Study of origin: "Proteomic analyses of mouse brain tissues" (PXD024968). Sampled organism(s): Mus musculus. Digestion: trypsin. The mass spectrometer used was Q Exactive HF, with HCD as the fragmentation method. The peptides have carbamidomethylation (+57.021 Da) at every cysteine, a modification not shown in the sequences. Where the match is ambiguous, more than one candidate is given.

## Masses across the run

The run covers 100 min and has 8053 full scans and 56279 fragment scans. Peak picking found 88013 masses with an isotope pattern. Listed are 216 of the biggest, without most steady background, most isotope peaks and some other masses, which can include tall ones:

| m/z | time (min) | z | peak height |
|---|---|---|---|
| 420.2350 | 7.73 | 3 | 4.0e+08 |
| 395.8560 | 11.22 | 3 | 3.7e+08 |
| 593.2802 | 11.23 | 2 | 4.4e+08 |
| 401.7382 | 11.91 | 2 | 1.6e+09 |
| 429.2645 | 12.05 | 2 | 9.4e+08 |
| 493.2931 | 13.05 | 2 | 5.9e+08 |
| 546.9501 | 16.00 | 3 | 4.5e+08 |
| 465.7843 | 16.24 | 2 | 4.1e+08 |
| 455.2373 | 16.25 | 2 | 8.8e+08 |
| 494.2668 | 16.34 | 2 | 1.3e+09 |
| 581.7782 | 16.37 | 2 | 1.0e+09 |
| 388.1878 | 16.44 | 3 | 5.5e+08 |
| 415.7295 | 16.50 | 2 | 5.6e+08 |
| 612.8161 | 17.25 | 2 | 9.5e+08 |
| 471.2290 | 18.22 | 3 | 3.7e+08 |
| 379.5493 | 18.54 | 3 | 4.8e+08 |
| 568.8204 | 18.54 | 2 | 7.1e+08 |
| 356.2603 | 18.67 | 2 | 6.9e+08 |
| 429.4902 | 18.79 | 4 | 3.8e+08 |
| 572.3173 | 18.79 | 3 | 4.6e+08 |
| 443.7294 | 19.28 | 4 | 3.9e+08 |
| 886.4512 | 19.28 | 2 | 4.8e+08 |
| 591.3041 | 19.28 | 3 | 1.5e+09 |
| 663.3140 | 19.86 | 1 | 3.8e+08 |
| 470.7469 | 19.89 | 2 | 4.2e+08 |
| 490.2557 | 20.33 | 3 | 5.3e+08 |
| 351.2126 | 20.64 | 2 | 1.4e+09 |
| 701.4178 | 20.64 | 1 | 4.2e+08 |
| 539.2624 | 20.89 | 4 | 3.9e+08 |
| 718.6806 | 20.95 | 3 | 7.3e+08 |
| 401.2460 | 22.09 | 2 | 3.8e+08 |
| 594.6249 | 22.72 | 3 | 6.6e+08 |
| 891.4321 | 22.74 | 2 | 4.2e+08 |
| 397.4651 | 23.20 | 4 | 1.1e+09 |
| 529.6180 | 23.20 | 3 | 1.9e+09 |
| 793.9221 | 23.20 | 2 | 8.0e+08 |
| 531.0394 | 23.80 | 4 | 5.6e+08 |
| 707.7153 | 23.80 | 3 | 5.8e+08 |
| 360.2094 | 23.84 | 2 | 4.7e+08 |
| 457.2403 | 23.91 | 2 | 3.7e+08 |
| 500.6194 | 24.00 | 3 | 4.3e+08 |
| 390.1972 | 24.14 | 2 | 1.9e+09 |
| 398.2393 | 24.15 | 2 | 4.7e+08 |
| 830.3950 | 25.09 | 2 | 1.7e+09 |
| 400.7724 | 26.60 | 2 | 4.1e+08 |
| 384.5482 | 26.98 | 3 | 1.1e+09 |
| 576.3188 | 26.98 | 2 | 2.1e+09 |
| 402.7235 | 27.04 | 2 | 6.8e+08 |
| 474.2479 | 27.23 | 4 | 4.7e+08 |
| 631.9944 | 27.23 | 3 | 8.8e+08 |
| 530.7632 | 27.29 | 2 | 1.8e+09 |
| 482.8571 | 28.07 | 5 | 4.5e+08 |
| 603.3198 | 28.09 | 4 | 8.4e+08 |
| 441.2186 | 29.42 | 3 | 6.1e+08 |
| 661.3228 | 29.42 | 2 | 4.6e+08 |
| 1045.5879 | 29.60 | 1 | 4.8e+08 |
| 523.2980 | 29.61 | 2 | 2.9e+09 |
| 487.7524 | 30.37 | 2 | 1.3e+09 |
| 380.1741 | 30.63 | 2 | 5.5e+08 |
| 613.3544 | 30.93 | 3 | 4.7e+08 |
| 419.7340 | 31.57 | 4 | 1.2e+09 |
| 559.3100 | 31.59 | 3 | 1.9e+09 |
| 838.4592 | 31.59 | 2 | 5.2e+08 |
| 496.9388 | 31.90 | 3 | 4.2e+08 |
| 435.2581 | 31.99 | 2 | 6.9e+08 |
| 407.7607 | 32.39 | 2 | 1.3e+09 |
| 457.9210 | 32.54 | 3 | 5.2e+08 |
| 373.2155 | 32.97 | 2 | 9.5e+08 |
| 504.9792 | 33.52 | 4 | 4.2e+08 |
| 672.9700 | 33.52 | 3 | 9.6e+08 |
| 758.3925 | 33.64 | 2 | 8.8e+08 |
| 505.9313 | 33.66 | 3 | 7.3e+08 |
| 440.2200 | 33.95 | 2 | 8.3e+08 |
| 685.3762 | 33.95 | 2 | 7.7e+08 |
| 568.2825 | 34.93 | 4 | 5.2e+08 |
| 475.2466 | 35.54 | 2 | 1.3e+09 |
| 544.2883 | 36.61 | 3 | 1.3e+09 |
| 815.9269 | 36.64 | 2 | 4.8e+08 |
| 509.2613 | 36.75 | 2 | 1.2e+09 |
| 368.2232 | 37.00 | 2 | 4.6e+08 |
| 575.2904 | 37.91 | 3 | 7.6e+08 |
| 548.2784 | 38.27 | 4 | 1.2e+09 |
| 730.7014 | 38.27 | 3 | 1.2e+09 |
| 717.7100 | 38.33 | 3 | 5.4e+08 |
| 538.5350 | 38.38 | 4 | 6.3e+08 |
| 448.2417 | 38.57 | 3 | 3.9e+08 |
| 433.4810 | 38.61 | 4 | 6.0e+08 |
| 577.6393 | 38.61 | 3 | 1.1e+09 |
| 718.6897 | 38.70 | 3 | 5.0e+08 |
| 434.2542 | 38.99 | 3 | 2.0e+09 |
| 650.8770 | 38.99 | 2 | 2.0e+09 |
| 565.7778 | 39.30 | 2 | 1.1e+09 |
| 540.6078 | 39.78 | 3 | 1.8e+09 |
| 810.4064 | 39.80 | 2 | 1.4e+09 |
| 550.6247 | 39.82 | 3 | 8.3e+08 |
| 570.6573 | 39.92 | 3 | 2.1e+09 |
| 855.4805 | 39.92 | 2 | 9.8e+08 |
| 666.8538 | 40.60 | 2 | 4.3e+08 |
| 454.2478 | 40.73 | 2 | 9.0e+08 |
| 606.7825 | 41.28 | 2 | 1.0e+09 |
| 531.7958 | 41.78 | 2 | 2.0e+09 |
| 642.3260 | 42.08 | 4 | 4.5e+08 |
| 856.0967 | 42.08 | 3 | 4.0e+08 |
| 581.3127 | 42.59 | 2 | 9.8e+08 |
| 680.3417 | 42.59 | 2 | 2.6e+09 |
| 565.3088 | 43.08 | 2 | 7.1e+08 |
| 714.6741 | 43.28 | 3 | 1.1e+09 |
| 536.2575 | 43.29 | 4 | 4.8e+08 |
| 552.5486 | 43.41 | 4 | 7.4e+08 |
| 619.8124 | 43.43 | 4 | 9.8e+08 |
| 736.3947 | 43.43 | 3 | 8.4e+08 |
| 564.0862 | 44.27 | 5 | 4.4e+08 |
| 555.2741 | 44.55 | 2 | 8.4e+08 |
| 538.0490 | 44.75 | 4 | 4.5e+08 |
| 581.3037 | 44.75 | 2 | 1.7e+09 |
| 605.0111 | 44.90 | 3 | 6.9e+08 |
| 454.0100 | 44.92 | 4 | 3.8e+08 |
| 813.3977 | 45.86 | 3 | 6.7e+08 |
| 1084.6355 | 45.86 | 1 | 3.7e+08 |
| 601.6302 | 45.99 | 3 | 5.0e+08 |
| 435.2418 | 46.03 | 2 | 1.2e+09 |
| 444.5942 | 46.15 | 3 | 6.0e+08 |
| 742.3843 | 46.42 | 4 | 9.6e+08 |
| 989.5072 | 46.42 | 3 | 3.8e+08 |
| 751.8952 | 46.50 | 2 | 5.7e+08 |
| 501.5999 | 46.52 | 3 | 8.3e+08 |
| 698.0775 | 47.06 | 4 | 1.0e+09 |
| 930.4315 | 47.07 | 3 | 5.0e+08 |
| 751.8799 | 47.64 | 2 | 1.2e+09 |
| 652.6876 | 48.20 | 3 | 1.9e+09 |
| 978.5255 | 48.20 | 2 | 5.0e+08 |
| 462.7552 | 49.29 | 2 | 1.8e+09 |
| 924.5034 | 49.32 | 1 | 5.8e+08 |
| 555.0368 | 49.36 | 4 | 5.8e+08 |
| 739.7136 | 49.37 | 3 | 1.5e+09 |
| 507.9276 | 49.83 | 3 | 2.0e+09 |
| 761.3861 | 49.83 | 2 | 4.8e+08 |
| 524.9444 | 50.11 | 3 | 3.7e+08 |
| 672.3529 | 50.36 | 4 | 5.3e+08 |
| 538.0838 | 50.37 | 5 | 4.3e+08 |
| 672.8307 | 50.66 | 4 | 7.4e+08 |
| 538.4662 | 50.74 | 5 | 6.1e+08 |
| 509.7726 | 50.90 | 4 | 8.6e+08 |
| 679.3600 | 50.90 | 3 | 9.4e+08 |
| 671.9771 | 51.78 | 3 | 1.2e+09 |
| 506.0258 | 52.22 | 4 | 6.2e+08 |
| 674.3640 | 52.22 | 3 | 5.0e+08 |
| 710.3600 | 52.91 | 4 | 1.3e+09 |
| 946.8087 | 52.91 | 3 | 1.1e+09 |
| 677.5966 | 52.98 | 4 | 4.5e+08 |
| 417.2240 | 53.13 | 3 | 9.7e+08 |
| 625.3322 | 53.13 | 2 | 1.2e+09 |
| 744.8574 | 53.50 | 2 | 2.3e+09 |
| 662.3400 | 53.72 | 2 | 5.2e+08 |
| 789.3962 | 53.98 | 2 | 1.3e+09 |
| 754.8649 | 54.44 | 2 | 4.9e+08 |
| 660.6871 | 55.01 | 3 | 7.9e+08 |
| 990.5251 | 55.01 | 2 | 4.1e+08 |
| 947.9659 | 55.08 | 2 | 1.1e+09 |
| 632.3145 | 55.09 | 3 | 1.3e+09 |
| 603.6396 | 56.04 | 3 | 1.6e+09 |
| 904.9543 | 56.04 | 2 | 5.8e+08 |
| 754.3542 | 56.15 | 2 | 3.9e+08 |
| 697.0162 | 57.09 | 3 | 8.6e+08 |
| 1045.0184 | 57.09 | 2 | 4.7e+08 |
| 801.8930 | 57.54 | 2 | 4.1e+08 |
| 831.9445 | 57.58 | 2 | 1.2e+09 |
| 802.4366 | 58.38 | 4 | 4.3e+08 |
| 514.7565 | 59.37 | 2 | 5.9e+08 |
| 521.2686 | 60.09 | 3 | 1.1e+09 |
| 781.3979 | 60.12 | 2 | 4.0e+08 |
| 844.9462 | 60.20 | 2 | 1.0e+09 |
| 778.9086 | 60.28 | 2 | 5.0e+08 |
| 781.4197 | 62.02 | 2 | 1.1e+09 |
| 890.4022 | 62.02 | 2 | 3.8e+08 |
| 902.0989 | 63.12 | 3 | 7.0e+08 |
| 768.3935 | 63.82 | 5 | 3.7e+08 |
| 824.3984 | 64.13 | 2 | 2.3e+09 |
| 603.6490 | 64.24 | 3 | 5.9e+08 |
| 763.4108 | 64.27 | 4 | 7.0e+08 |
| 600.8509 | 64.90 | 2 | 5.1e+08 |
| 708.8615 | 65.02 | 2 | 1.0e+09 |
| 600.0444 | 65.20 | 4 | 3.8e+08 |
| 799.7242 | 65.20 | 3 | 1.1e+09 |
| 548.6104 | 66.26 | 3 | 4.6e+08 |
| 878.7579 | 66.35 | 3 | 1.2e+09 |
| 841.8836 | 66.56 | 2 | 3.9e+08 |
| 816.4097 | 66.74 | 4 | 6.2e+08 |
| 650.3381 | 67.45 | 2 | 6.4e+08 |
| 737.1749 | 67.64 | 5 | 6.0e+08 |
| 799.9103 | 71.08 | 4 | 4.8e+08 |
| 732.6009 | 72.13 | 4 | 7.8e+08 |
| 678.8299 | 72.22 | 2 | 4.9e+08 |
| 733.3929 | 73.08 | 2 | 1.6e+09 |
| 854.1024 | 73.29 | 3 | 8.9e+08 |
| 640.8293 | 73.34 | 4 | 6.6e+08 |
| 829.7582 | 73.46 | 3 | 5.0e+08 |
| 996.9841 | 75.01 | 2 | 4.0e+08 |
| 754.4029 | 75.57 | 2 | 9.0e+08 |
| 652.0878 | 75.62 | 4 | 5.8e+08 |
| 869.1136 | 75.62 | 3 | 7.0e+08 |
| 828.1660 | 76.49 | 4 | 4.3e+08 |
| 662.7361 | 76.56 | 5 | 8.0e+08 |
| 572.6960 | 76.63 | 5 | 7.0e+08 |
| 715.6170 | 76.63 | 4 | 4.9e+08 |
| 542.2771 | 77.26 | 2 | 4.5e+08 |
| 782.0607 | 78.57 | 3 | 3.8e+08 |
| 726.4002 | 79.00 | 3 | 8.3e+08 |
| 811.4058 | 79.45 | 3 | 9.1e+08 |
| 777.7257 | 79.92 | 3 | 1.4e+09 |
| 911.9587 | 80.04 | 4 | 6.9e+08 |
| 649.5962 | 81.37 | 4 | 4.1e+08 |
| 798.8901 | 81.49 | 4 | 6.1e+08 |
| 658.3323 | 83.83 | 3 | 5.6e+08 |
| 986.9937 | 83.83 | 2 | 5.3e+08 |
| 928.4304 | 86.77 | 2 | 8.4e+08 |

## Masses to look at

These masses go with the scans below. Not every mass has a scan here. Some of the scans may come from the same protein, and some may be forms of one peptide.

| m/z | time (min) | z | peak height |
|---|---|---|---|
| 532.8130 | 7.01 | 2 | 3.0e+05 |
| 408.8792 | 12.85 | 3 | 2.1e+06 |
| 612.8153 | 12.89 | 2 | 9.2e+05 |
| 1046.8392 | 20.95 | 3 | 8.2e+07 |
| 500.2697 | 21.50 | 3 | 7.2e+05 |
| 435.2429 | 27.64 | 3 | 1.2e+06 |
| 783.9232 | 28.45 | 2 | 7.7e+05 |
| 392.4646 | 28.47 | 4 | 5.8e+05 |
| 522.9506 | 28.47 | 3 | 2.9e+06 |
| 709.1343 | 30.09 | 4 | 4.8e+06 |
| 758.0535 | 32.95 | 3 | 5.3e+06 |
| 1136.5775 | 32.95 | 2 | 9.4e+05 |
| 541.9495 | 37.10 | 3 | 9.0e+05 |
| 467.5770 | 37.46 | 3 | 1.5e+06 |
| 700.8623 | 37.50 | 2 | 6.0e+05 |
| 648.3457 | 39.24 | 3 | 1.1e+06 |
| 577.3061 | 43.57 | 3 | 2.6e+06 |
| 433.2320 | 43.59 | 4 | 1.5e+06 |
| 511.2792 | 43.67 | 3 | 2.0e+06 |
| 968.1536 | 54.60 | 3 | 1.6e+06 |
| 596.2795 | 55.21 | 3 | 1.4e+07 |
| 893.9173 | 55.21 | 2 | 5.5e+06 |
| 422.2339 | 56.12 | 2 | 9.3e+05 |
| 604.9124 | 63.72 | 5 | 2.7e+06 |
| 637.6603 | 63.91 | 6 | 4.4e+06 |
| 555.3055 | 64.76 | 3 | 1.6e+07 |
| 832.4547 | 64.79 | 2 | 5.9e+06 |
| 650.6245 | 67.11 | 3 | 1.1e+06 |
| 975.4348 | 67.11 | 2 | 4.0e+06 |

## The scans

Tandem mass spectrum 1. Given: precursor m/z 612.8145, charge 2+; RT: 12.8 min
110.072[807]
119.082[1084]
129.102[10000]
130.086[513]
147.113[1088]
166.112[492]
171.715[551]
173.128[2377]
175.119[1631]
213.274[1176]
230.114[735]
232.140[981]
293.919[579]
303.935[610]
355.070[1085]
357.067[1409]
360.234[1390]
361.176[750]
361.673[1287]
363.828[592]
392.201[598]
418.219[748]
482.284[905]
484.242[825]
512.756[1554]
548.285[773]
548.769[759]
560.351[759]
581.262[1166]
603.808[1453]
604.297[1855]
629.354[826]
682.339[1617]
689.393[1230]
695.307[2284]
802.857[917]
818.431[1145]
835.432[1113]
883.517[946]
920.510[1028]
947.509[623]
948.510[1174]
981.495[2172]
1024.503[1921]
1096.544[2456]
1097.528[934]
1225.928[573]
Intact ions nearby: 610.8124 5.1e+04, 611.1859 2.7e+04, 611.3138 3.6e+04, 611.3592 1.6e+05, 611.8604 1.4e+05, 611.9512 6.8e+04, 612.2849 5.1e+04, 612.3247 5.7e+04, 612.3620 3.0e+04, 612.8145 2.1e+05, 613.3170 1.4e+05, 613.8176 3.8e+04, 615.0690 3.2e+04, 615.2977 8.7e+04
Top candidate: KDYEESIKGR [99%]
Annotation: y1 at 175.119; y2 at 232.140; y3 at 360.234; y9++ at 548.769; y5 at 560.351; precursor-H2O++ at 603.808; precursor-NH3++ at 604.297; y6 at 689.393; y7 at 818.431; y8 at 981.495

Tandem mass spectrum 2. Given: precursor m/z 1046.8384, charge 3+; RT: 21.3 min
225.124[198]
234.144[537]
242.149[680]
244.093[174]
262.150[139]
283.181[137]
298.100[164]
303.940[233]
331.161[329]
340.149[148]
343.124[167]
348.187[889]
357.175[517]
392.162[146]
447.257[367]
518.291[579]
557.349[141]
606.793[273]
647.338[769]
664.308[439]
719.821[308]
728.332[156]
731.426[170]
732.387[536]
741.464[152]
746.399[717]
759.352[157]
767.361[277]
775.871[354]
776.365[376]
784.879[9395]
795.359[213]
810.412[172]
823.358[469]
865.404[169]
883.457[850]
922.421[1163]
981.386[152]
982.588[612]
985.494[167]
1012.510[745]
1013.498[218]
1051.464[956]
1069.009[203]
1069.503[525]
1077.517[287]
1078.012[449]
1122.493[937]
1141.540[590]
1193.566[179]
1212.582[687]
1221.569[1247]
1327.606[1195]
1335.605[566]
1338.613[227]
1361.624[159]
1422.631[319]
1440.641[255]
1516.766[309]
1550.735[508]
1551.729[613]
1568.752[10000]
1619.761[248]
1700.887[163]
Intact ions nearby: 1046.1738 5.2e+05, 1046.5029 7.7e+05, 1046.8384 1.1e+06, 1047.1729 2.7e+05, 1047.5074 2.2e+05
Top candidate: no confident match

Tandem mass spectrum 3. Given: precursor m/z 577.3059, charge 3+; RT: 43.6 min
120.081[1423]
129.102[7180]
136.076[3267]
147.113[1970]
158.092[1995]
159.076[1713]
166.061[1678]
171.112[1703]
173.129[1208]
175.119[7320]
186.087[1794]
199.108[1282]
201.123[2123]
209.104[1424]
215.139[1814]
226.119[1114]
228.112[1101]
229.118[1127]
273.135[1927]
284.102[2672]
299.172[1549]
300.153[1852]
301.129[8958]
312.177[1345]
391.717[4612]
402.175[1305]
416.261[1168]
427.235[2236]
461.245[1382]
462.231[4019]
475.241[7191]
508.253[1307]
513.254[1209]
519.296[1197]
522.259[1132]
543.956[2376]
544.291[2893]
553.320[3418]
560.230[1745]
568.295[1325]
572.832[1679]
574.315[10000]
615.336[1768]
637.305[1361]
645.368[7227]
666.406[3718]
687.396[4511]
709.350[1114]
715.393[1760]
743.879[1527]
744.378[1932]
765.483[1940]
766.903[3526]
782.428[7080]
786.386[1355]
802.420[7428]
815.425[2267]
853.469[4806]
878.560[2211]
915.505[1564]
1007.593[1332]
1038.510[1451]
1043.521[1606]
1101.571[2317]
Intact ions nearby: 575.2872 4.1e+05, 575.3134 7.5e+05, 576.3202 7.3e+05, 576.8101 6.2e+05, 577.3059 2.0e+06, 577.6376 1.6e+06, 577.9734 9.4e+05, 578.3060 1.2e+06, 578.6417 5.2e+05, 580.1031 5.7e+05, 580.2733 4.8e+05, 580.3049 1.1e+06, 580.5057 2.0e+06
Top candidate: YHTVKDALDIVYHR [99%]
Annotation: imm. Y at 136.076; y1-NH3 at 158.092; y1 at 175.119; a2 at 273.135; DAL internal at 300.153; b2 at 301.129; y2 at 312.177; b3 at 402.175; y3 at 475.241; b9-H2O++ at 513.254; b9++ at 522.259; y4 at 574.315; y10++ at 615.336; y5 at 687.396; y12++ at 715.393; b6 at 744.378; y6 at 802.420; y7 at 915.505; b9 at 1043.521; y9 at 1101.571
Looks chimeric with: TPGAMEHELVLHQLR [z=3] - b2 at 199.108; y3 at 416.261; y4 at 553.320; y5 at 666.406; y7 at 878.560; y8 at 1007.593

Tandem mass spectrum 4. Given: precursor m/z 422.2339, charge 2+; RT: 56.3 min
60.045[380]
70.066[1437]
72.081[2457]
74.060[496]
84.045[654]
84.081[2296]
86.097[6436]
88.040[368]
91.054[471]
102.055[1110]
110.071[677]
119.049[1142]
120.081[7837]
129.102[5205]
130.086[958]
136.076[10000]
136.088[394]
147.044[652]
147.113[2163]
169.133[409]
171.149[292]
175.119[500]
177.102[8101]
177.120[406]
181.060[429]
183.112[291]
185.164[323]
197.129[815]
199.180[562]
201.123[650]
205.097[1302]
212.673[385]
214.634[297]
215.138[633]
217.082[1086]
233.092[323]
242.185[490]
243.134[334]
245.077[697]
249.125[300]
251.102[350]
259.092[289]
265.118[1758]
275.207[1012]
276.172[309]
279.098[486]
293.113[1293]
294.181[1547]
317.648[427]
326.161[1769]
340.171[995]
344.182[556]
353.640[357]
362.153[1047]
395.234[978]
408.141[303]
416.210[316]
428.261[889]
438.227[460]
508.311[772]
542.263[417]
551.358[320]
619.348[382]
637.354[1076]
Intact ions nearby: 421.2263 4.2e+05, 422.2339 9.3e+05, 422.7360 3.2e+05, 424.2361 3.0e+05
Top candidate: TYALTFK [98%]
Annotation: a1 at 74.060; imm. K-NH3 at 84.081; imm. L/I at 86.097; imm. F at 120.081; y1-H2O at 129.102; y1-NH3 at 130.086; imm. Y at 136.076; y1 at 147.113; LT-H2O internal at 197.129; LT internal at 215.138; TF internal at 249.125; b2 at 265.118; y2-H2O at 276.172; y2 at 294.181; y4 at 508.311

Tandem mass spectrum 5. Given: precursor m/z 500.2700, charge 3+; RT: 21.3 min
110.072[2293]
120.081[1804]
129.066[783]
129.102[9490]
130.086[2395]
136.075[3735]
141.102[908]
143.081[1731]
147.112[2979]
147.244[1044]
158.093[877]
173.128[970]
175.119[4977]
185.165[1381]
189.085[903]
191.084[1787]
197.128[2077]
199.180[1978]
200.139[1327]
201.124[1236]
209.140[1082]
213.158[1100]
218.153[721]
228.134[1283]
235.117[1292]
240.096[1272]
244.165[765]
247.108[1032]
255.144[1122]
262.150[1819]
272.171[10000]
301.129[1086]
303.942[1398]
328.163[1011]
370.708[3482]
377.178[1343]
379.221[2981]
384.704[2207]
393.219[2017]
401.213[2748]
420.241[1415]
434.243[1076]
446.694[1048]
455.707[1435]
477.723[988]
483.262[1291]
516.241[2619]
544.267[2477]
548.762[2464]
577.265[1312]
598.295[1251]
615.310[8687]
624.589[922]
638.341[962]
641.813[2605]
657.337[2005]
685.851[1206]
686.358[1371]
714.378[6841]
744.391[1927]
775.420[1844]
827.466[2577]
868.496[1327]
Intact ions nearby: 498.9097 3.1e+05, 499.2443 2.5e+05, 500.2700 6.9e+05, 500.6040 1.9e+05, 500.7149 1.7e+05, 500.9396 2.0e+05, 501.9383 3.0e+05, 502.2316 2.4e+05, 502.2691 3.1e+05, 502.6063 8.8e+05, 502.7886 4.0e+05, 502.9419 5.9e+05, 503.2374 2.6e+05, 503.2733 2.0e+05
Top candidate: KDKYHLVVDEPR [99%]
Annotation: imm. H at 110.072; imm. Y at 136.075; y1-NH3 at 158.093; y1 at 175.119; LV-CO internal at 185.165; LV internal at 213.158; y2-NH3 at 255.144; y2 at 272.171; YH internal at 301.129; b5-NH3++ at 328.163; b6-NH3++ at 384.704; b6++ at 393.219; y3 at 401.213; b7-NH3++ at 434.243; y4 at 516.241; y5 at 615.310; y11++ at 685.851; y11++ iso1 at 686.358; y6 at 714.378; y7 at 827.466

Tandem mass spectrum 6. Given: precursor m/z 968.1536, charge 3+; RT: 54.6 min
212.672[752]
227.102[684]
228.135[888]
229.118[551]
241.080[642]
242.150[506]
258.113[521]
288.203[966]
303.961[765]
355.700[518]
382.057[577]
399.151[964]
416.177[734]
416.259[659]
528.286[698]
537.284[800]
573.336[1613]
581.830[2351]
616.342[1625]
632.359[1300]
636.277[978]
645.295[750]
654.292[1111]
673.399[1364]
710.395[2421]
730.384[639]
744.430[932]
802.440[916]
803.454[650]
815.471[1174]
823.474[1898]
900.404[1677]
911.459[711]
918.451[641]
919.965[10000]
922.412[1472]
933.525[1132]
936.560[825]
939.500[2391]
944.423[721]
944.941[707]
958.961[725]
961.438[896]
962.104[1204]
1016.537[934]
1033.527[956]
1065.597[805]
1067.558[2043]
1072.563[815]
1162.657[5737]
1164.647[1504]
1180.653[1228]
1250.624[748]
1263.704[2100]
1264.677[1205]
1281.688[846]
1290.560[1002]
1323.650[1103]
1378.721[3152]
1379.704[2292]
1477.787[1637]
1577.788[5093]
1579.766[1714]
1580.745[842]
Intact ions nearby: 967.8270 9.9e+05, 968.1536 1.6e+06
Top candidate: QSAEMEKANFTSVVDTPEIIHAQQVK via the M+2 peak [80%]; else QSAEMEKAN(+0.98)FTSVVDTPEIIHAQQVK via the M+1 peak [5%]
The 1 Da shift has two readings: isotope or deamidation.
Annotation (best match): y6++ at 355.700; b4-NH3 at 399.151; b4 at 416.177; y5 at 573.336; y10++ at 581.830; y11++ at 632.359; b12-NH3++ at 654.292; y6 at 710.395; y7 at 823.474; y8 at 936.560; y9 at 1065.597; y10 at 1162.657; y11 at 1263.704; y12 at 1378.721; y13 at 1477.787

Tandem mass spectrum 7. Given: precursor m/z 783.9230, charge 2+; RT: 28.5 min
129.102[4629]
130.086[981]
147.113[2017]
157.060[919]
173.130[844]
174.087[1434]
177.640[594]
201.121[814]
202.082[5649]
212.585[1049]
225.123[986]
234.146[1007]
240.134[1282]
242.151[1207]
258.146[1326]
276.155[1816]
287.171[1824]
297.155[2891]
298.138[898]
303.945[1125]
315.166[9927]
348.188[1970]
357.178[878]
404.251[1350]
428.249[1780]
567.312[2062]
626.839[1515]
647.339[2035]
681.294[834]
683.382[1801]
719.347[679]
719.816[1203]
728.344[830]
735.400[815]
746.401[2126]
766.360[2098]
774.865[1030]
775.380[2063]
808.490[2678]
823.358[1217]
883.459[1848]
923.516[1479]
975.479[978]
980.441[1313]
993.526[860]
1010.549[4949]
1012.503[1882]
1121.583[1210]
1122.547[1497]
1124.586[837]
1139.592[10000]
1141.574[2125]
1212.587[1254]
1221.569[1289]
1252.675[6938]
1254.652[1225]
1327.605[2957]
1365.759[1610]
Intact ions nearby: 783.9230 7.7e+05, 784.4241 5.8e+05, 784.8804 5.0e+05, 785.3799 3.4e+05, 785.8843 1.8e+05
Top candidate: NSLIESDLKYKEK [99%]
Annotation: y1-H2O at 129.102; y1-NH3 at 130.086; y1 at 147.113; SL-CO internal at 173.130; a2 at 174.087; SL internal at 201.121; b2 at 202.082; y2-H2O at 258.146; y2 at 276.155; a3 at 287.171; b3-H2O at 297.155; b3-NH3 at 298.138; b3 at 315.166; y3 at 404.251; b4 at 428.249; y4 at 567.312; y10++ at 626.839; y11++ at 683.382; y6 at 808.490; y7 at 923.516; y8-NH3 at 993.526; y8 at 1010.549; y9-H2O at 1121.583; y9 at 1139.592; y10 at 1252.675; y11 at 1365.759

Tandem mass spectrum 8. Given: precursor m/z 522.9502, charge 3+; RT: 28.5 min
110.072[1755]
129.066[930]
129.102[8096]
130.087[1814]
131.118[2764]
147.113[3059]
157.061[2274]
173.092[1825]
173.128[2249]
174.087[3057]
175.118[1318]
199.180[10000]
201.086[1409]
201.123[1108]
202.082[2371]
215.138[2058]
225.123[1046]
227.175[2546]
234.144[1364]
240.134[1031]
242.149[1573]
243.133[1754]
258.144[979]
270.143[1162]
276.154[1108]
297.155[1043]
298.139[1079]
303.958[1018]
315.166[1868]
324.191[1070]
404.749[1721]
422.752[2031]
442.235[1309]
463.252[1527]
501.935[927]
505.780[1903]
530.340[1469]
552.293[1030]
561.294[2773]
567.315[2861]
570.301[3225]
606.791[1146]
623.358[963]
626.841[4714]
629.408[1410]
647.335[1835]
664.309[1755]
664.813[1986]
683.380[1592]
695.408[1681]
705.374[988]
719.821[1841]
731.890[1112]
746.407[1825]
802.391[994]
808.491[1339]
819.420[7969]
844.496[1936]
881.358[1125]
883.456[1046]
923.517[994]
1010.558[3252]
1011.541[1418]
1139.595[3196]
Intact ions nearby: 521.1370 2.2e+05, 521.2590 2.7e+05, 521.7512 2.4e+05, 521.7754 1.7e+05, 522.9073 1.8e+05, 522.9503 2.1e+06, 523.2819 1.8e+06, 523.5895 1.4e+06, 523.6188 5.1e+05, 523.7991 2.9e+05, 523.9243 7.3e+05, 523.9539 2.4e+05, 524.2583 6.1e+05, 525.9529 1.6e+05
The same neutral mass as scan 7, at another charge and at about the same time. The peaks in common include that scan's y2, y4, y6, y7, y8, y9, y10++ and y11++.
Top candidate: NSLIESDLKYKEK [99%]
Annotation: y1-H2O at 129.102; y1-NH3 at 130.087; y1 at 147.113; a2 at 174.087; b2 at 202.082; y2-H2O at 258.144; y2 at 276.154; b3-H2O at 297.155; b3-NH3 at 298.139; b3 at 315.166; y6++ at 404.749; y8++ at 505.780; y9-H2O++ at 561.294; y4 at 567.315; y9++ at 570.301; y10++ at 626.841; y11++ at 683.380; y5 at 695.408; y6 at 808.491; y7 at 923.517; y8 at 1010.558; y9 at 1139.595

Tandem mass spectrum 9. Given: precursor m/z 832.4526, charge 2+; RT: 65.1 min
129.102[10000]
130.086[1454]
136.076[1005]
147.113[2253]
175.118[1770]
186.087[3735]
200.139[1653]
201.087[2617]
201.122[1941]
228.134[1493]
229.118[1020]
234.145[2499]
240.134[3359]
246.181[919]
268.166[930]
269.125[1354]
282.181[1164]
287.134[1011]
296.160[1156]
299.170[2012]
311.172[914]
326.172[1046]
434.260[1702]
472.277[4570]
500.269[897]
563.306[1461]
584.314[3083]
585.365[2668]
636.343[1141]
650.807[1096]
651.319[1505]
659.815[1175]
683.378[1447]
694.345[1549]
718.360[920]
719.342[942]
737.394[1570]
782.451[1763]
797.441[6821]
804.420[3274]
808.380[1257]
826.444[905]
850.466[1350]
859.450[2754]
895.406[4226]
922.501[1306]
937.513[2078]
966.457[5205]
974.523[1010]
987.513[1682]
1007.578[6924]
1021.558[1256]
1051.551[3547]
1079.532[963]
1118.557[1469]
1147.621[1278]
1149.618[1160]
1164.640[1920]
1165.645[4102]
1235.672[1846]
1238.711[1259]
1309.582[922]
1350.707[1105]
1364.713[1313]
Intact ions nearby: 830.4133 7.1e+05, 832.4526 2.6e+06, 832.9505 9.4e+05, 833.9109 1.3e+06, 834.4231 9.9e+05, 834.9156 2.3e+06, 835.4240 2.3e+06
Top candidate: EAIGQGTPIPDLPEVK [99%]
Annotation: y1-H2O at 129.102; y1-NH3 at 130.086; y1 at 147.113; b2 at 201.087; y2 at 246.181; QGT-H2O internal at 269.125; QGT internal at 287.134; b3-H2O at 296.160; IGQ internal at 299.170; IPD internal at 326.172; y4 at 472.277; y5 at 585.365; y7 at 797.441; y9 at 1007.578; b11 at 1079.532; y11 at 1165.645

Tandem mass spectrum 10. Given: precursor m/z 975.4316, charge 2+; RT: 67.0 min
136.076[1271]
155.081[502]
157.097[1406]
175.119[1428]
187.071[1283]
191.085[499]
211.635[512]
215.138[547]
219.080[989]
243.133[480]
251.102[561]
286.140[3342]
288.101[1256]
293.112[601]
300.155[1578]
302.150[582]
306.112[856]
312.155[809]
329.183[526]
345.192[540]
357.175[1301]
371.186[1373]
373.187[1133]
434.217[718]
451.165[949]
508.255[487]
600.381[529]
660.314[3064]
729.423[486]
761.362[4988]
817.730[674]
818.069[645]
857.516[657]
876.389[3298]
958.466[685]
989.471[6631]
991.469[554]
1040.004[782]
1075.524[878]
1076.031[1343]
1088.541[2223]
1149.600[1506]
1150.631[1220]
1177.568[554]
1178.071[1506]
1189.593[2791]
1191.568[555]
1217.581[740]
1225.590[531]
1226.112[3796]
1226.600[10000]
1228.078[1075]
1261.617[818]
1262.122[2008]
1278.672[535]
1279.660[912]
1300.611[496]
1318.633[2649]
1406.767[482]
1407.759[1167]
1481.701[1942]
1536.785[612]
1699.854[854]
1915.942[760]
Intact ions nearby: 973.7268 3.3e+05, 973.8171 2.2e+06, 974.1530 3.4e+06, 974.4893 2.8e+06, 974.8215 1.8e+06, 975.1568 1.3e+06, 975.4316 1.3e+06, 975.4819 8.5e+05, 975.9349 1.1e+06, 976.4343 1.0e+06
Top candidate: SMSYYETVLDTPEMQR [99%]
Annotation: imm. Y at 136.076; y1 at 175.119; a2 at 191.085; b2 at 219.080; b3-H2O at 288.101; b3 at 306.112; y3 at 434.217; b4-H2O at 451.165; y5 at 660.314; y6 at 761.362; y7 at 876.389; y8 at 989.471; y9 at 1088.541; y10 at 1189.593; y11-H2O at 1300.611; y11 at 1318.633; y12 at 1481.701

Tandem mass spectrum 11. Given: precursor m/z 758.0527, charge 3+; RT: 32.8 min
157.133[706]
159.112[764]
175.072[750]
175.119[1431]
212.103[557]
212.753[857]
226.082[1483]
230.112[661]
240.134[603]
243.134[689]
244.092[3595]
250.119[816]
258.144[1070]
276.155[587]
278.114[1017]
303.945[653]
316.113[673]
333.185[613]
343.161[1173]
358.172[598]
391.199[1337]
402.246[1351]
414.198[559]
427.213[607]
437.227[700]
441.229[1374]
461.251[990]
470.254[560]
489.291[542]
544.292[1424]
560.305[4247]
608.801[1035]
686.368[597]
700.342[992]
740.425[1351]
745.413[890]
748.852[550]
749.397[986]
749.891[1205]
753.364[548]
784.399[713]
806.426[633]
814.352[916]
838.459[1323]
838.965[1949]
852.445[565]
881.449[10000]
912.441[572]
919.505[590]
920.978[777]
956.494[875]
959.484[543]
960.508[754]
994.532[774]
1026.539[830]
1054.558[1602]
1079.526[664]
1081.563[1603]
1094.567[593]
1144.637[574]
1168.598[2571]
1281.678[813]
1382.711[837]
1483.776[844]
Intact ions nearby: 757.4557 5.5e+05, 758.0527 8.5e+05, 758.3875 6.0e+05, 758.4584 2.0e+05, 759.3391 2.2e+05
Top candidate: SSSVATQQTTLSSIPSHPSTAGK [99%]
Annotation: b2 at 175.072; TQ-H2O internal at 212.103; TQ internal at 230.112; b3-H2O at 244.092; y3-NH3 at 258.144; b4-H2O at 343.161; TQQ internal at 358.172; b5-H2O at 414.198; y9++ at 441.229; y6 at 560.305; y8 at 784.399; y16++ at 806.426; y9 at 881.449; y18++ at 920.978; y19++ at 956.494; y10 at 994.532; y11 at 1081.563; y12 at 1168.598; y13 at 1281.678; y15 at 1483.776

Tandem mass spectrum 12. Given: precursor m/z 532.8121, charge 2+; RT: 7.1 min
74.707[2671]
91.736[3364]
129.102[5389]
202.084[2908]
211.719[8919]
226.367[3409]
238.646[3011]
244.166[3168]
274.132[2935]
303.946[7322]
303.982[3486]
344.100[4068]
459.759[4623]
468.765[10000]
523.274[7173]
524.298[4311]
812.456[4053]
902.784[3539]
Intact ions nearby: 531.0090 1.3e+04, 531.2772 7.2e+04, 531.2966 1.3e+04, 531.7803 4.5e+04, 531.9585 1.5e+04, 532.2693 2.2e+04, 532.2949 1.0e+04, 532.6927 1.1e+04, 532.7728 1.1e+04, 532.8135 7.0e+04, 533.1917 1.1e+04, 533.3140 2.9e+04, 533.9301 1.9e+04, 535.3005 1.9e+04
Top candidate: KRFVSAMPK via the M+1 peak [60%]
Annotation: y1-H2O at 129.102; y2 at 244.166

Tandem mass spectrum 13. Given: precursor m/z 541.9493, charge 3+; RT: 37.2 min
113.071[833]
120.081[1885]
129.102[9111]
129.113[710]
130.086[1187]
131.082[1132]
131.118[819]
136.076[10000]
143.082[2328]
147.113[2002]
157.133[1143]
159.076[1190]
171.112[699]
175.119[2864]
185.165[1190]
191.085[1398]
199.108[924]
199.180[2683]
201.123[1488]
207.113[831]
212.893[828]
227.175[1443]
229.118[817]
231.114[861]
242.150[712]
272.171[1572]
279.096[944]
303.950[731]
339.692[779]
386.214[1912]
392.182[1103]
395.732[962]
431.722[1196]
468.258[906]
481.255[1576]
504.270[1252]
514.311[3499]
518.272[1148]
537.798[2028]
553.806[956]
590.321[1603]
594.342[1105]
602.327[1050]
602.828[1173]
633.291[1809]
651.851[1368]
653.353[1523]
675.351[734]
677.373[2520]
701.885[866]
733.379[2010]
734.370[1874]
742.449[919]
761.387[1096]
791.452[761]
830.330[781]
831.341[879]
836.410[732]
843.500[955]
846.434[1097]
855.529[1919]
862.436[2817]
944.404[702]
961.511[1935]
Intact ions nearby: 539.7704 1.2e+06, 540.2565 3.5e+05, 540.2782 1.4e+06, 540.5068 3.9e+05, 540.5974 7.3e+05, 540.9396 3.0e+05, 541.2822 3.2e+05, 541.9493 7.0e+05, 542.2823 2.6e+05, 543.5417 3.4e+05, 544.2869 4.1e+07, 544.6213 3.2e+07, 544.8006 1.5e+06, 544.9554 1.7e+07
Top candidate: GTYDILVTKDNQTR [99%]
Annotation: imm. R at 129.113; a2 at 131.082; imm. Y at 136.076; b2 at 159.076; y1 at 175.119; y3-H2O at 386.214; YDI internal at 392.182; y7++ at 431.722; y8++ at 481.255; y4 at 518.272; y9++ at 537.798; y10++ at 594.342; y5 at 633.291; y11++ at 651.851; y12++ at 733.379; y6 at 761.387; y7 at 862.436; y8 at 961.511

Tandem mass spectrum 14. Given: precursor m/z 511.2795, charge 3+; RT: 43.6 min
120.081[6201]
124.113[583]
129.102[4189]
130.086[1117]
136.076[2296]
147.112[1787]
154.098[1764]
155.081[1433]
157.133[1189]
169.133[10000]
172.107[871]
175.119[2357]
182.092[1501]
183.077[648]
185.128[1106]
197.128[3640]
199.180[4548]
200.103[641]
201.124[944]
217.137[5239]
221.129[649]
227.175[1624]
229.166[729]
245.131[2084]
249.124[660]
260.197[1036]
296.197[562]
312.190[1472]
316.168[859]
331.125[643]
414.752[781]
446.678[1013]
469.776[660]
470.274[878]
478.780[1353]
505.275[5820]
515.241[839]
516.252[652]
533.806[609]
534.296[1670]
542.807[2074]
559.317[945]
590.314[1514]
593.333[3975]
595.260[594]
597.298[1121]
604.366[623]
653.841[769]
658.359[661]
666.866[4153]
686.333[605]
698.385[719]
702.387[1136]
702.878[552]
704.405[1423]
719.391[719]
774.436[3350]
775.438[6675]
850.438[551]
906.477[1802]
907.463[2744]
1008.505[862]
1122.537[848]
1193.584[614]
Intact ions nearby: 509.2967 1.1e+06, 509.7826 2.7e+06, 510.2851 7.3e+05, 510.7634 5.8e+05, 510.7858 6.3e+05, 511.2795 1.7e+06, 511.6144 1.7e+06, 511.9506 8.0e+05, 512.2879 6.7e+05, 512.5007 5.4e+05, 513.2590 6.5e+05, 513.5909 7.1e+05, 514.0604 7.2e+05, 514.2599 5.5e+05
Top candidate: QAVRINKEQVM(+15.99)VT [90%]
Annotation: a2 at 172.107; b2-H2O at 182.092; b2-NH3 at 183.077; b2 at 200.103; y2-H2O at 201.124; b8++ at 470.274; precursor-H2O+++ at 505.275; b9++ at 534.296; y11-NH3++ at 658.359; y11++ at 666.866; b12-NH3++ at 698.385; y12++ at 702.387; y7 at 850.438

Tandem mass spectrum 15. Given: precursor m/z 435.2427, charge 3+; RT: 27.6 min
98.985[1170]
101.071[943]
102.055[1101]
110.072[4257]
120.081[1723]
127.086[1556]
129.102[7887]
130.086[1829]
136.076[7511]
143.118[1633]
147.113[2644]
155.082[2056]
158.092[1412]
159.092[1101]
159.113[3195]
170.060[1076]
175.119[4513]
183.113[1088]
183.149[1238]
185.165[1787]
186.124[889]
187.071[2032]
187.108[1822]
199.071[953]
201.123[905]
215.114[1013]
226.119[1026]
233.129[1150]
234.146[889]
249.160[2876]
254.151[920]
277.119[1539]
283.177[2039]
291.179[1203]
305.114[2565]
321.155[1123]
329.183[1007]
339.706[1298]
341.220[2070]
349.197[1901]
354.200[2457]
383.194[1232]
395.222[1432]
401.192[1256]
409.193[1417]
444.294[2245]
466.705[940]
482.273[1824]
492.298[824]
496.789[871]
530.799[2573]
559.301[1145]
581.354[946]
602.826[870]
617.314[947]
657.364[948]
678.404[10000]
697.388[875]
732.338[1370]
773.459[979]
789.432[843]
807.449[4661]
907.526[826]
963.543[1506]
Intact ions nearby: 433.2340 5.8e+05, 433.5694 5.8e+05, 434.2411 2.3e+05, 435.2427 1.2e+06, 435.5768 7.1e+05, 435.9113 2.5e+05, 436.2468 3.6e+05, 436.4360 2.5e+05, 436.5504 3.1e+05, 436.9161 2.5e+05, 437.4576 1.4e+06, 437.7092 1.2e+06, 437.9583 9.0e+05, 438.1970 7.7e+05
Top candidate: VSGPGVEPHGVLR [99%]
Annotation: imm. E at 102.055; imm. H at 110.072; y1-NH3 at 158.092; a2 at 159.113; y1 at 175.119; b2 at 187.108; b3-H2O at 226.119; PGV internal at 254.151; y5++ at 291.179; y6++ at 339.706; y10+++ at 354.200; PGVE internal at 383.194; y7-H2O++ at 395.222; y4 at 444.294; y9++ at 482.273; y10++ at 530.799; y5 at 581.354; y12++ at 602.826; y6 at 678.404; y7-H2O at 789.432; y7 at 807.449; y9 at 963.543

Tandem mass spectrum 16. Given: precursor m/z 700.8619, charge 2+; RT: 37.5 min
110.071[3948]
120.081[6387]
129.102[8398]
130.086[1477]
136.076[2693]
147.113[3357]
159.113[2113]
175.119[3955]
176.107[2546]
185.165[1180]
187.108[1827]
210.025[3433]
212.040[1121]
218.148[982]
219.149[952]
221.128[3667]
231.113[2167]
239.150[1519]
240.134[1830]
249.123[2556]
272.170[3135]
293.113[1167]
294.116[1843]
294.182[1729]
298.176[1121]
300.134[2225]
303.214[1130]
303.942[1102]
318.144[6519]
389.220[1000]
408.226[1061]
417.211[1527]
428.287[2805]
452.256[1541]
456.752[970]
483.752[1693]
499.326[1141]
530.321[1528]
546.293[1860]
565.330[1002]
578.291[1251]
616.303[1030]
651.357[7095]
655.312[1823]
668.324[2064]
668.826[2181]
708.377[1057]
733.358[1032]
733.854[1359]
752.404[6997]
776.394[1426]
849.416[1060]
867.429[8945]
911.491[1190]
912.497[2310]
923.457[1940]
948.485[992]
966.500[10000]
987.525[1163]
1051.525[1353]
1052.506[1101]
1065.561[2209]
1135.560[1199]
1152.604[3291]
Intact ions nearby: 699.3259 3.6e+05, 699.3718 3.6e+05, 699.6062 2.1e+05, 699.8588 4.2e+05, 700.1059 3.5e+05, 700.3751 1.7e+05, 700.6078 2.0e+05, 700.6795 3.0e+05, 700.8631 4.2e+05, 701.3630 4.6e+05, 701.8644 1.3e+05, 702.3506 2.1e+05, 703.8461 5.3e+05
Top candidate: FTSVVDTPEHLR [99%]
Annotation: imm. H at 110.071; imm. F at 120.081; SV-CO internal at 159.113; y1 at 175.119; SV internal at 187.108; a2 at 221.128; b2-H2O at 231.113; b2 at 249.123; b3-H2O at 318.144; b4-H2O at 417.211; y8++ at 483.752; y5 at 651.357; y6 at 752.404; y7-H2O at 849.416; y7 at 867.429; y8-H2O at 948.485; y8 at 966.500; y9 at 1065.561; y10-NH3 at 1135.560; y10 at 1152.604

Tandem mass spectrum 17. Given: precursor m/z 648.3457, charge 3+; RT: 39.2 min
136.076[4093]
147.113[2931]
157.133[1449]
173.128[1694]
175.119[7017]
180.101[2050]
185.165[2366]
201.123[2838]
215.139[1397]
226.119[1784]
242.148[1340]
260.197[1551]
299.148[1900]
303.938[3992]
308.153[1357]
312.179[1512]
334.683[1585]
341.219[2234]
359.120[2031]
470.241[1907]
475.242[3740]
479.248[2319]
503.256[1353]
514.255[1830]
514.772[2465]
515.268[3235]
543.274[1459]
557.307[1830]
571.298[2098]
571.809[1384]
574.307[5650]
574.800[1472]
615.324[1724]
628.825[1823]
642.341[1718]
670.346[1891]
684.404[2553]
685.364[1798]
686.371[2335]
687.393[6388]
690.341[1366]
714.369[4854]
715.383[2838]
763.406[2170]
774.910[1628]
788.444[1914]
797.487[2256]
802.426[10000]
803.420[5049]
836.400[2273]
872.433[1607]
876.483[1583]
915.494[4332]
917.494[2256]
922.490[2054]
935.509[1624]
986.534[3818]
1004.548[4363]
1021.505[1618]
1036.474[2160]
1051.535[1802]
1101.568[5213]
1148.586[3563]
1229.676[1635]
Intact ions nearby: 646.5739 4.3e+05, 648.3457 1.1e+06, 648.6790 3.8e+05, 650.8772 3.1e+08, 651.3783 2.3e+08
Relative to scan 3, this peptide measures about 213.12 Da heavier. Shared peaks include that scan's y3, y4, y5, y6, y7, y9, y10++ and y12++. Shifted by that mass, divided by the ion's charge: scan 3's b2 to 514.255 (b4 here), b9++ to 628.825 (b11++ here).
Top candidate: GRYHTVKDALDIVYHR [99%]
Annotation: imm. Y at 136.076; TV-CO internal at 173.128; y1 at 175.119; TV internal at 201.123; b5-H2O++ at 299.148; b5++ at 308.153; y2 at 312.179; b8-H2O++ at 470.241; y3 at 475.242; b8++ at 479.248; b4 at 514.255; b9++ at 514.772; y4 at 574.307; y10++ at 615.324; b11++ at 628.825; precursor-H2O+++ at 642.341; b12++ at 685.364; a6 at 686.371; y5 at 687.393; b6 at 714.369; y12++ at 715.383; y13-H2O++ at 774.910; y6 at 802.426; y7 at 915.494; y8 at 986.534; y9 at 1101.568; y10 at 1229.676

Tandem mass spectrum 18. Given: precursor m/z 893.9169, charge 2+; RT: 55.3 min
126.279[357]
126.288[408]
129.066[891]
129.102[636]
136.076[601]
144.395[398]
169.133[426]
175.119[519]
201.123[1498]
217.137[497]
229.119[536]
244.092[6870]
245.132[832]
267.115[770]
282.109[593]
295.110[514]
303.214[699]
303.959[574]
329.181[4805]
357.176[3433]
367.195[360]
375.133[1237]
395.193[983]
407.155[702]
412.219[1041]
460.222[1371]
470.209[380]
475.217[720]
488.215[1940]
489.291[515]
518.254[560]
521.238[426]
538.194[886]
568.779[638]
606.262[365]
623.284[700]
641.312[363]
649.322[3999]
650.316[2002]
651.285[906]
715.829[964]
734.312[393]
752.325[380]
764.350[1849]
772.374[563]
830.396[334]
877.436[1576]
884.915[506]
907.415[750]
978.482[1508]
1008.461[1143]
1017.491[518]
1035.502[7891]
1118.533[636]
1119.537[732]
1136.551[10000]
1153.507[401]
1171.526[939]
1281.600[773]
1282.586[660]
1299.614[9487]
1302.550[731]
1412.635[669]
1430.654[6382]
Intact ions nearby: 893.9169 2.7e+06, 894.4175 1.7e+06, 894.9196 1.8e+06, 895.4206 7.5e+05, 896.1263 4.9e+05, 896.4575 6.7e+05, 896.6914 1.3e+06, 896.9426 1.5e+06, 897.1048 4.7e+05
Top candidate: GADIMYTGTLDCWRK [99%]
Annotation: b2 at 129.066; y1-H2O at 129.102; imm. Y at 136.076; DI-CO internal at 201.123; IM-CO internal at 217.137; DI internal at 229.119; b3 at 244.092; IM internal at 245.132; MY-CO internal at 267.115; MY internal at 295.110; y2 at 303.214; a4 at 329.181; b4 at 357.176; a5 at 460.222; b5-H2O at 470.209; b5 at 488.215; y3 at 489.291; y8++ at 518.254; y9++ at 568.779; a6 at 623.284; y10-H2O++ at 641.312; y4 at 649.322; y10++ at 650.316; b6 at 651.285; y11++ at 715.829; b7-H2O at 734.312; b7 at 752.325; y5 at 764.350; y12++ at 772.374; y6 at 877.436; precursor-H2O++ at 884.915; y7 at 978.482; y8-H2O at 1017.491; y8 at 1035.502; y9-H2O at 1118.533; y9-H2O iso1 at 1119.537; y9 at 1136.551; y10-H2O at 1281.600; y10-NH3 at 1282.586; y10 at 1299.614; y11-H2O at 1412.635; y11 at 1430.654

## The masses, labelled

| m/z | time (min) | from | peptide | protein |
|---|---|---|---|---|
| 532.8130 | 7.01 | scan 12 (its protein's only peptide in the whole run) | KRFVSAMPK via the M+1 peak (uncertain) | Gapvd1, if the peptide is right (rests on one peptide) |
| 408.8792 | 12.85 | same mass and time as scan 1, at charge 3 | KDYEESIKGR | Neb |
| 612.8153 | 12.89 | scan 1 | KDYEESIKGR | Neb |
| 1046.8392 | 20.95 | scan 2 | not assigned | - |
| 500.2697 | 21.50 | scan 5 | KDKYHLVVDEPR | Neb |
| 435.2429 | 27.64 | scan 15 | VSGPGVEPHGVLR | Flnc |
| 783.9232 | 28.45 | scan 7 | NSLIESDLKYKEK | Neb |
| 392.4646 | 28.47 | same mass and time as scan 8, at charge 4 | NSLIESDLKYKEK | Neb |
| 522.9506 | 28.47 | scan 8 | NSLIESDLKYKEK | Neb |
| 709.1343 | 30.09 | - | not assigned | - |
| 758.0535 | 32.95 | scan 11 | SSSVATQQTTLSSIPSHPSTAGK | Neb |
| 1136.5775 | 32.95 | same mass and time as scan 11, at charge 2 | SSSVATQQTTLSSIPSHPSTAGK | Neb |
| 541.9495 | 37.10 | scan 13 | GTYDILVTKDNQTR | Prkar2a |
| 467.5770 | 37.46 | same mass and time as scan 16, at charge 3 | FTSVVDTPEHLR | Neb |
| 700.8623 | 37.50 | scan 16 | FTSVVDTPEHLR | Neb |
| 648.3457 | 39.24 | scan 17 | GRYHTVKDALDIVYHR | Neb |
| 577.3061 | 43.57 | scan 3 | YHTVKDALDIVYHR | Neb |
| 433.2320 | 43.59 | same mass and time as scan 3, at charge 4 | YHTVKDALDIVYHR | Neb |
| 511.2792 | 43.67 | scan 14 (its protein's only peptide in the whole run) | QAVRINKEQVM(+15.99)VT | Samhd1 (rests on one peptide) |
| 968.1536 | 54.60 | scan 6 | QSAEMEKANFTSVVDTPEIIHAQQVK via the M+2 peak (uncertain) | Neb |
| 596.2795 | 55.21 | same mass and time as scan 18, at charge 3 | GADIMYTGTLDCWRK | Slc25a4 |
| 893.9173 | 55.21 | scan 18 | GADIMYTGTLDCWRK | Slc25a4 |
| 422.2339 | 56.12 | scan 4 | TYALTFK | Pikfyve |
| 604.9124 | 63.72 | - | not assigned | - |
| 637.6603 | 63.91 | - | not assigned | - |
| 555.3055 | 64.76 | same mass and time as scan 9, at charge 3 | EAIGQGTPIPDLPEVK | Neb |
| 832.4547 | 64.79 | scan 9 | EAIGQGTPIPDLPEVK | Neb |
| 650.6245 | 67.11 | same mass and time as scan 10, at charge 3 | SMSYYETVLDTPEMQR | Neb |
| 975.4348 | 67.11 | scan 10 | SMSYYETVLDTPEMQR | Neb |

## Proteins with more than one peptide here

- Scans 1, 3, 5, 6, 7, 8, 9, 10, 11, 16 and 17: 10 peptides of Nebulin (Neb, A0A571BF58). These scans cover residues 5999-6014, 6138-6149, 6211-6222, 6367-6379, 6698-6707, 6810-6835, 6850-6865, 6946-6961 and 7445-7467 of its 7523 residues.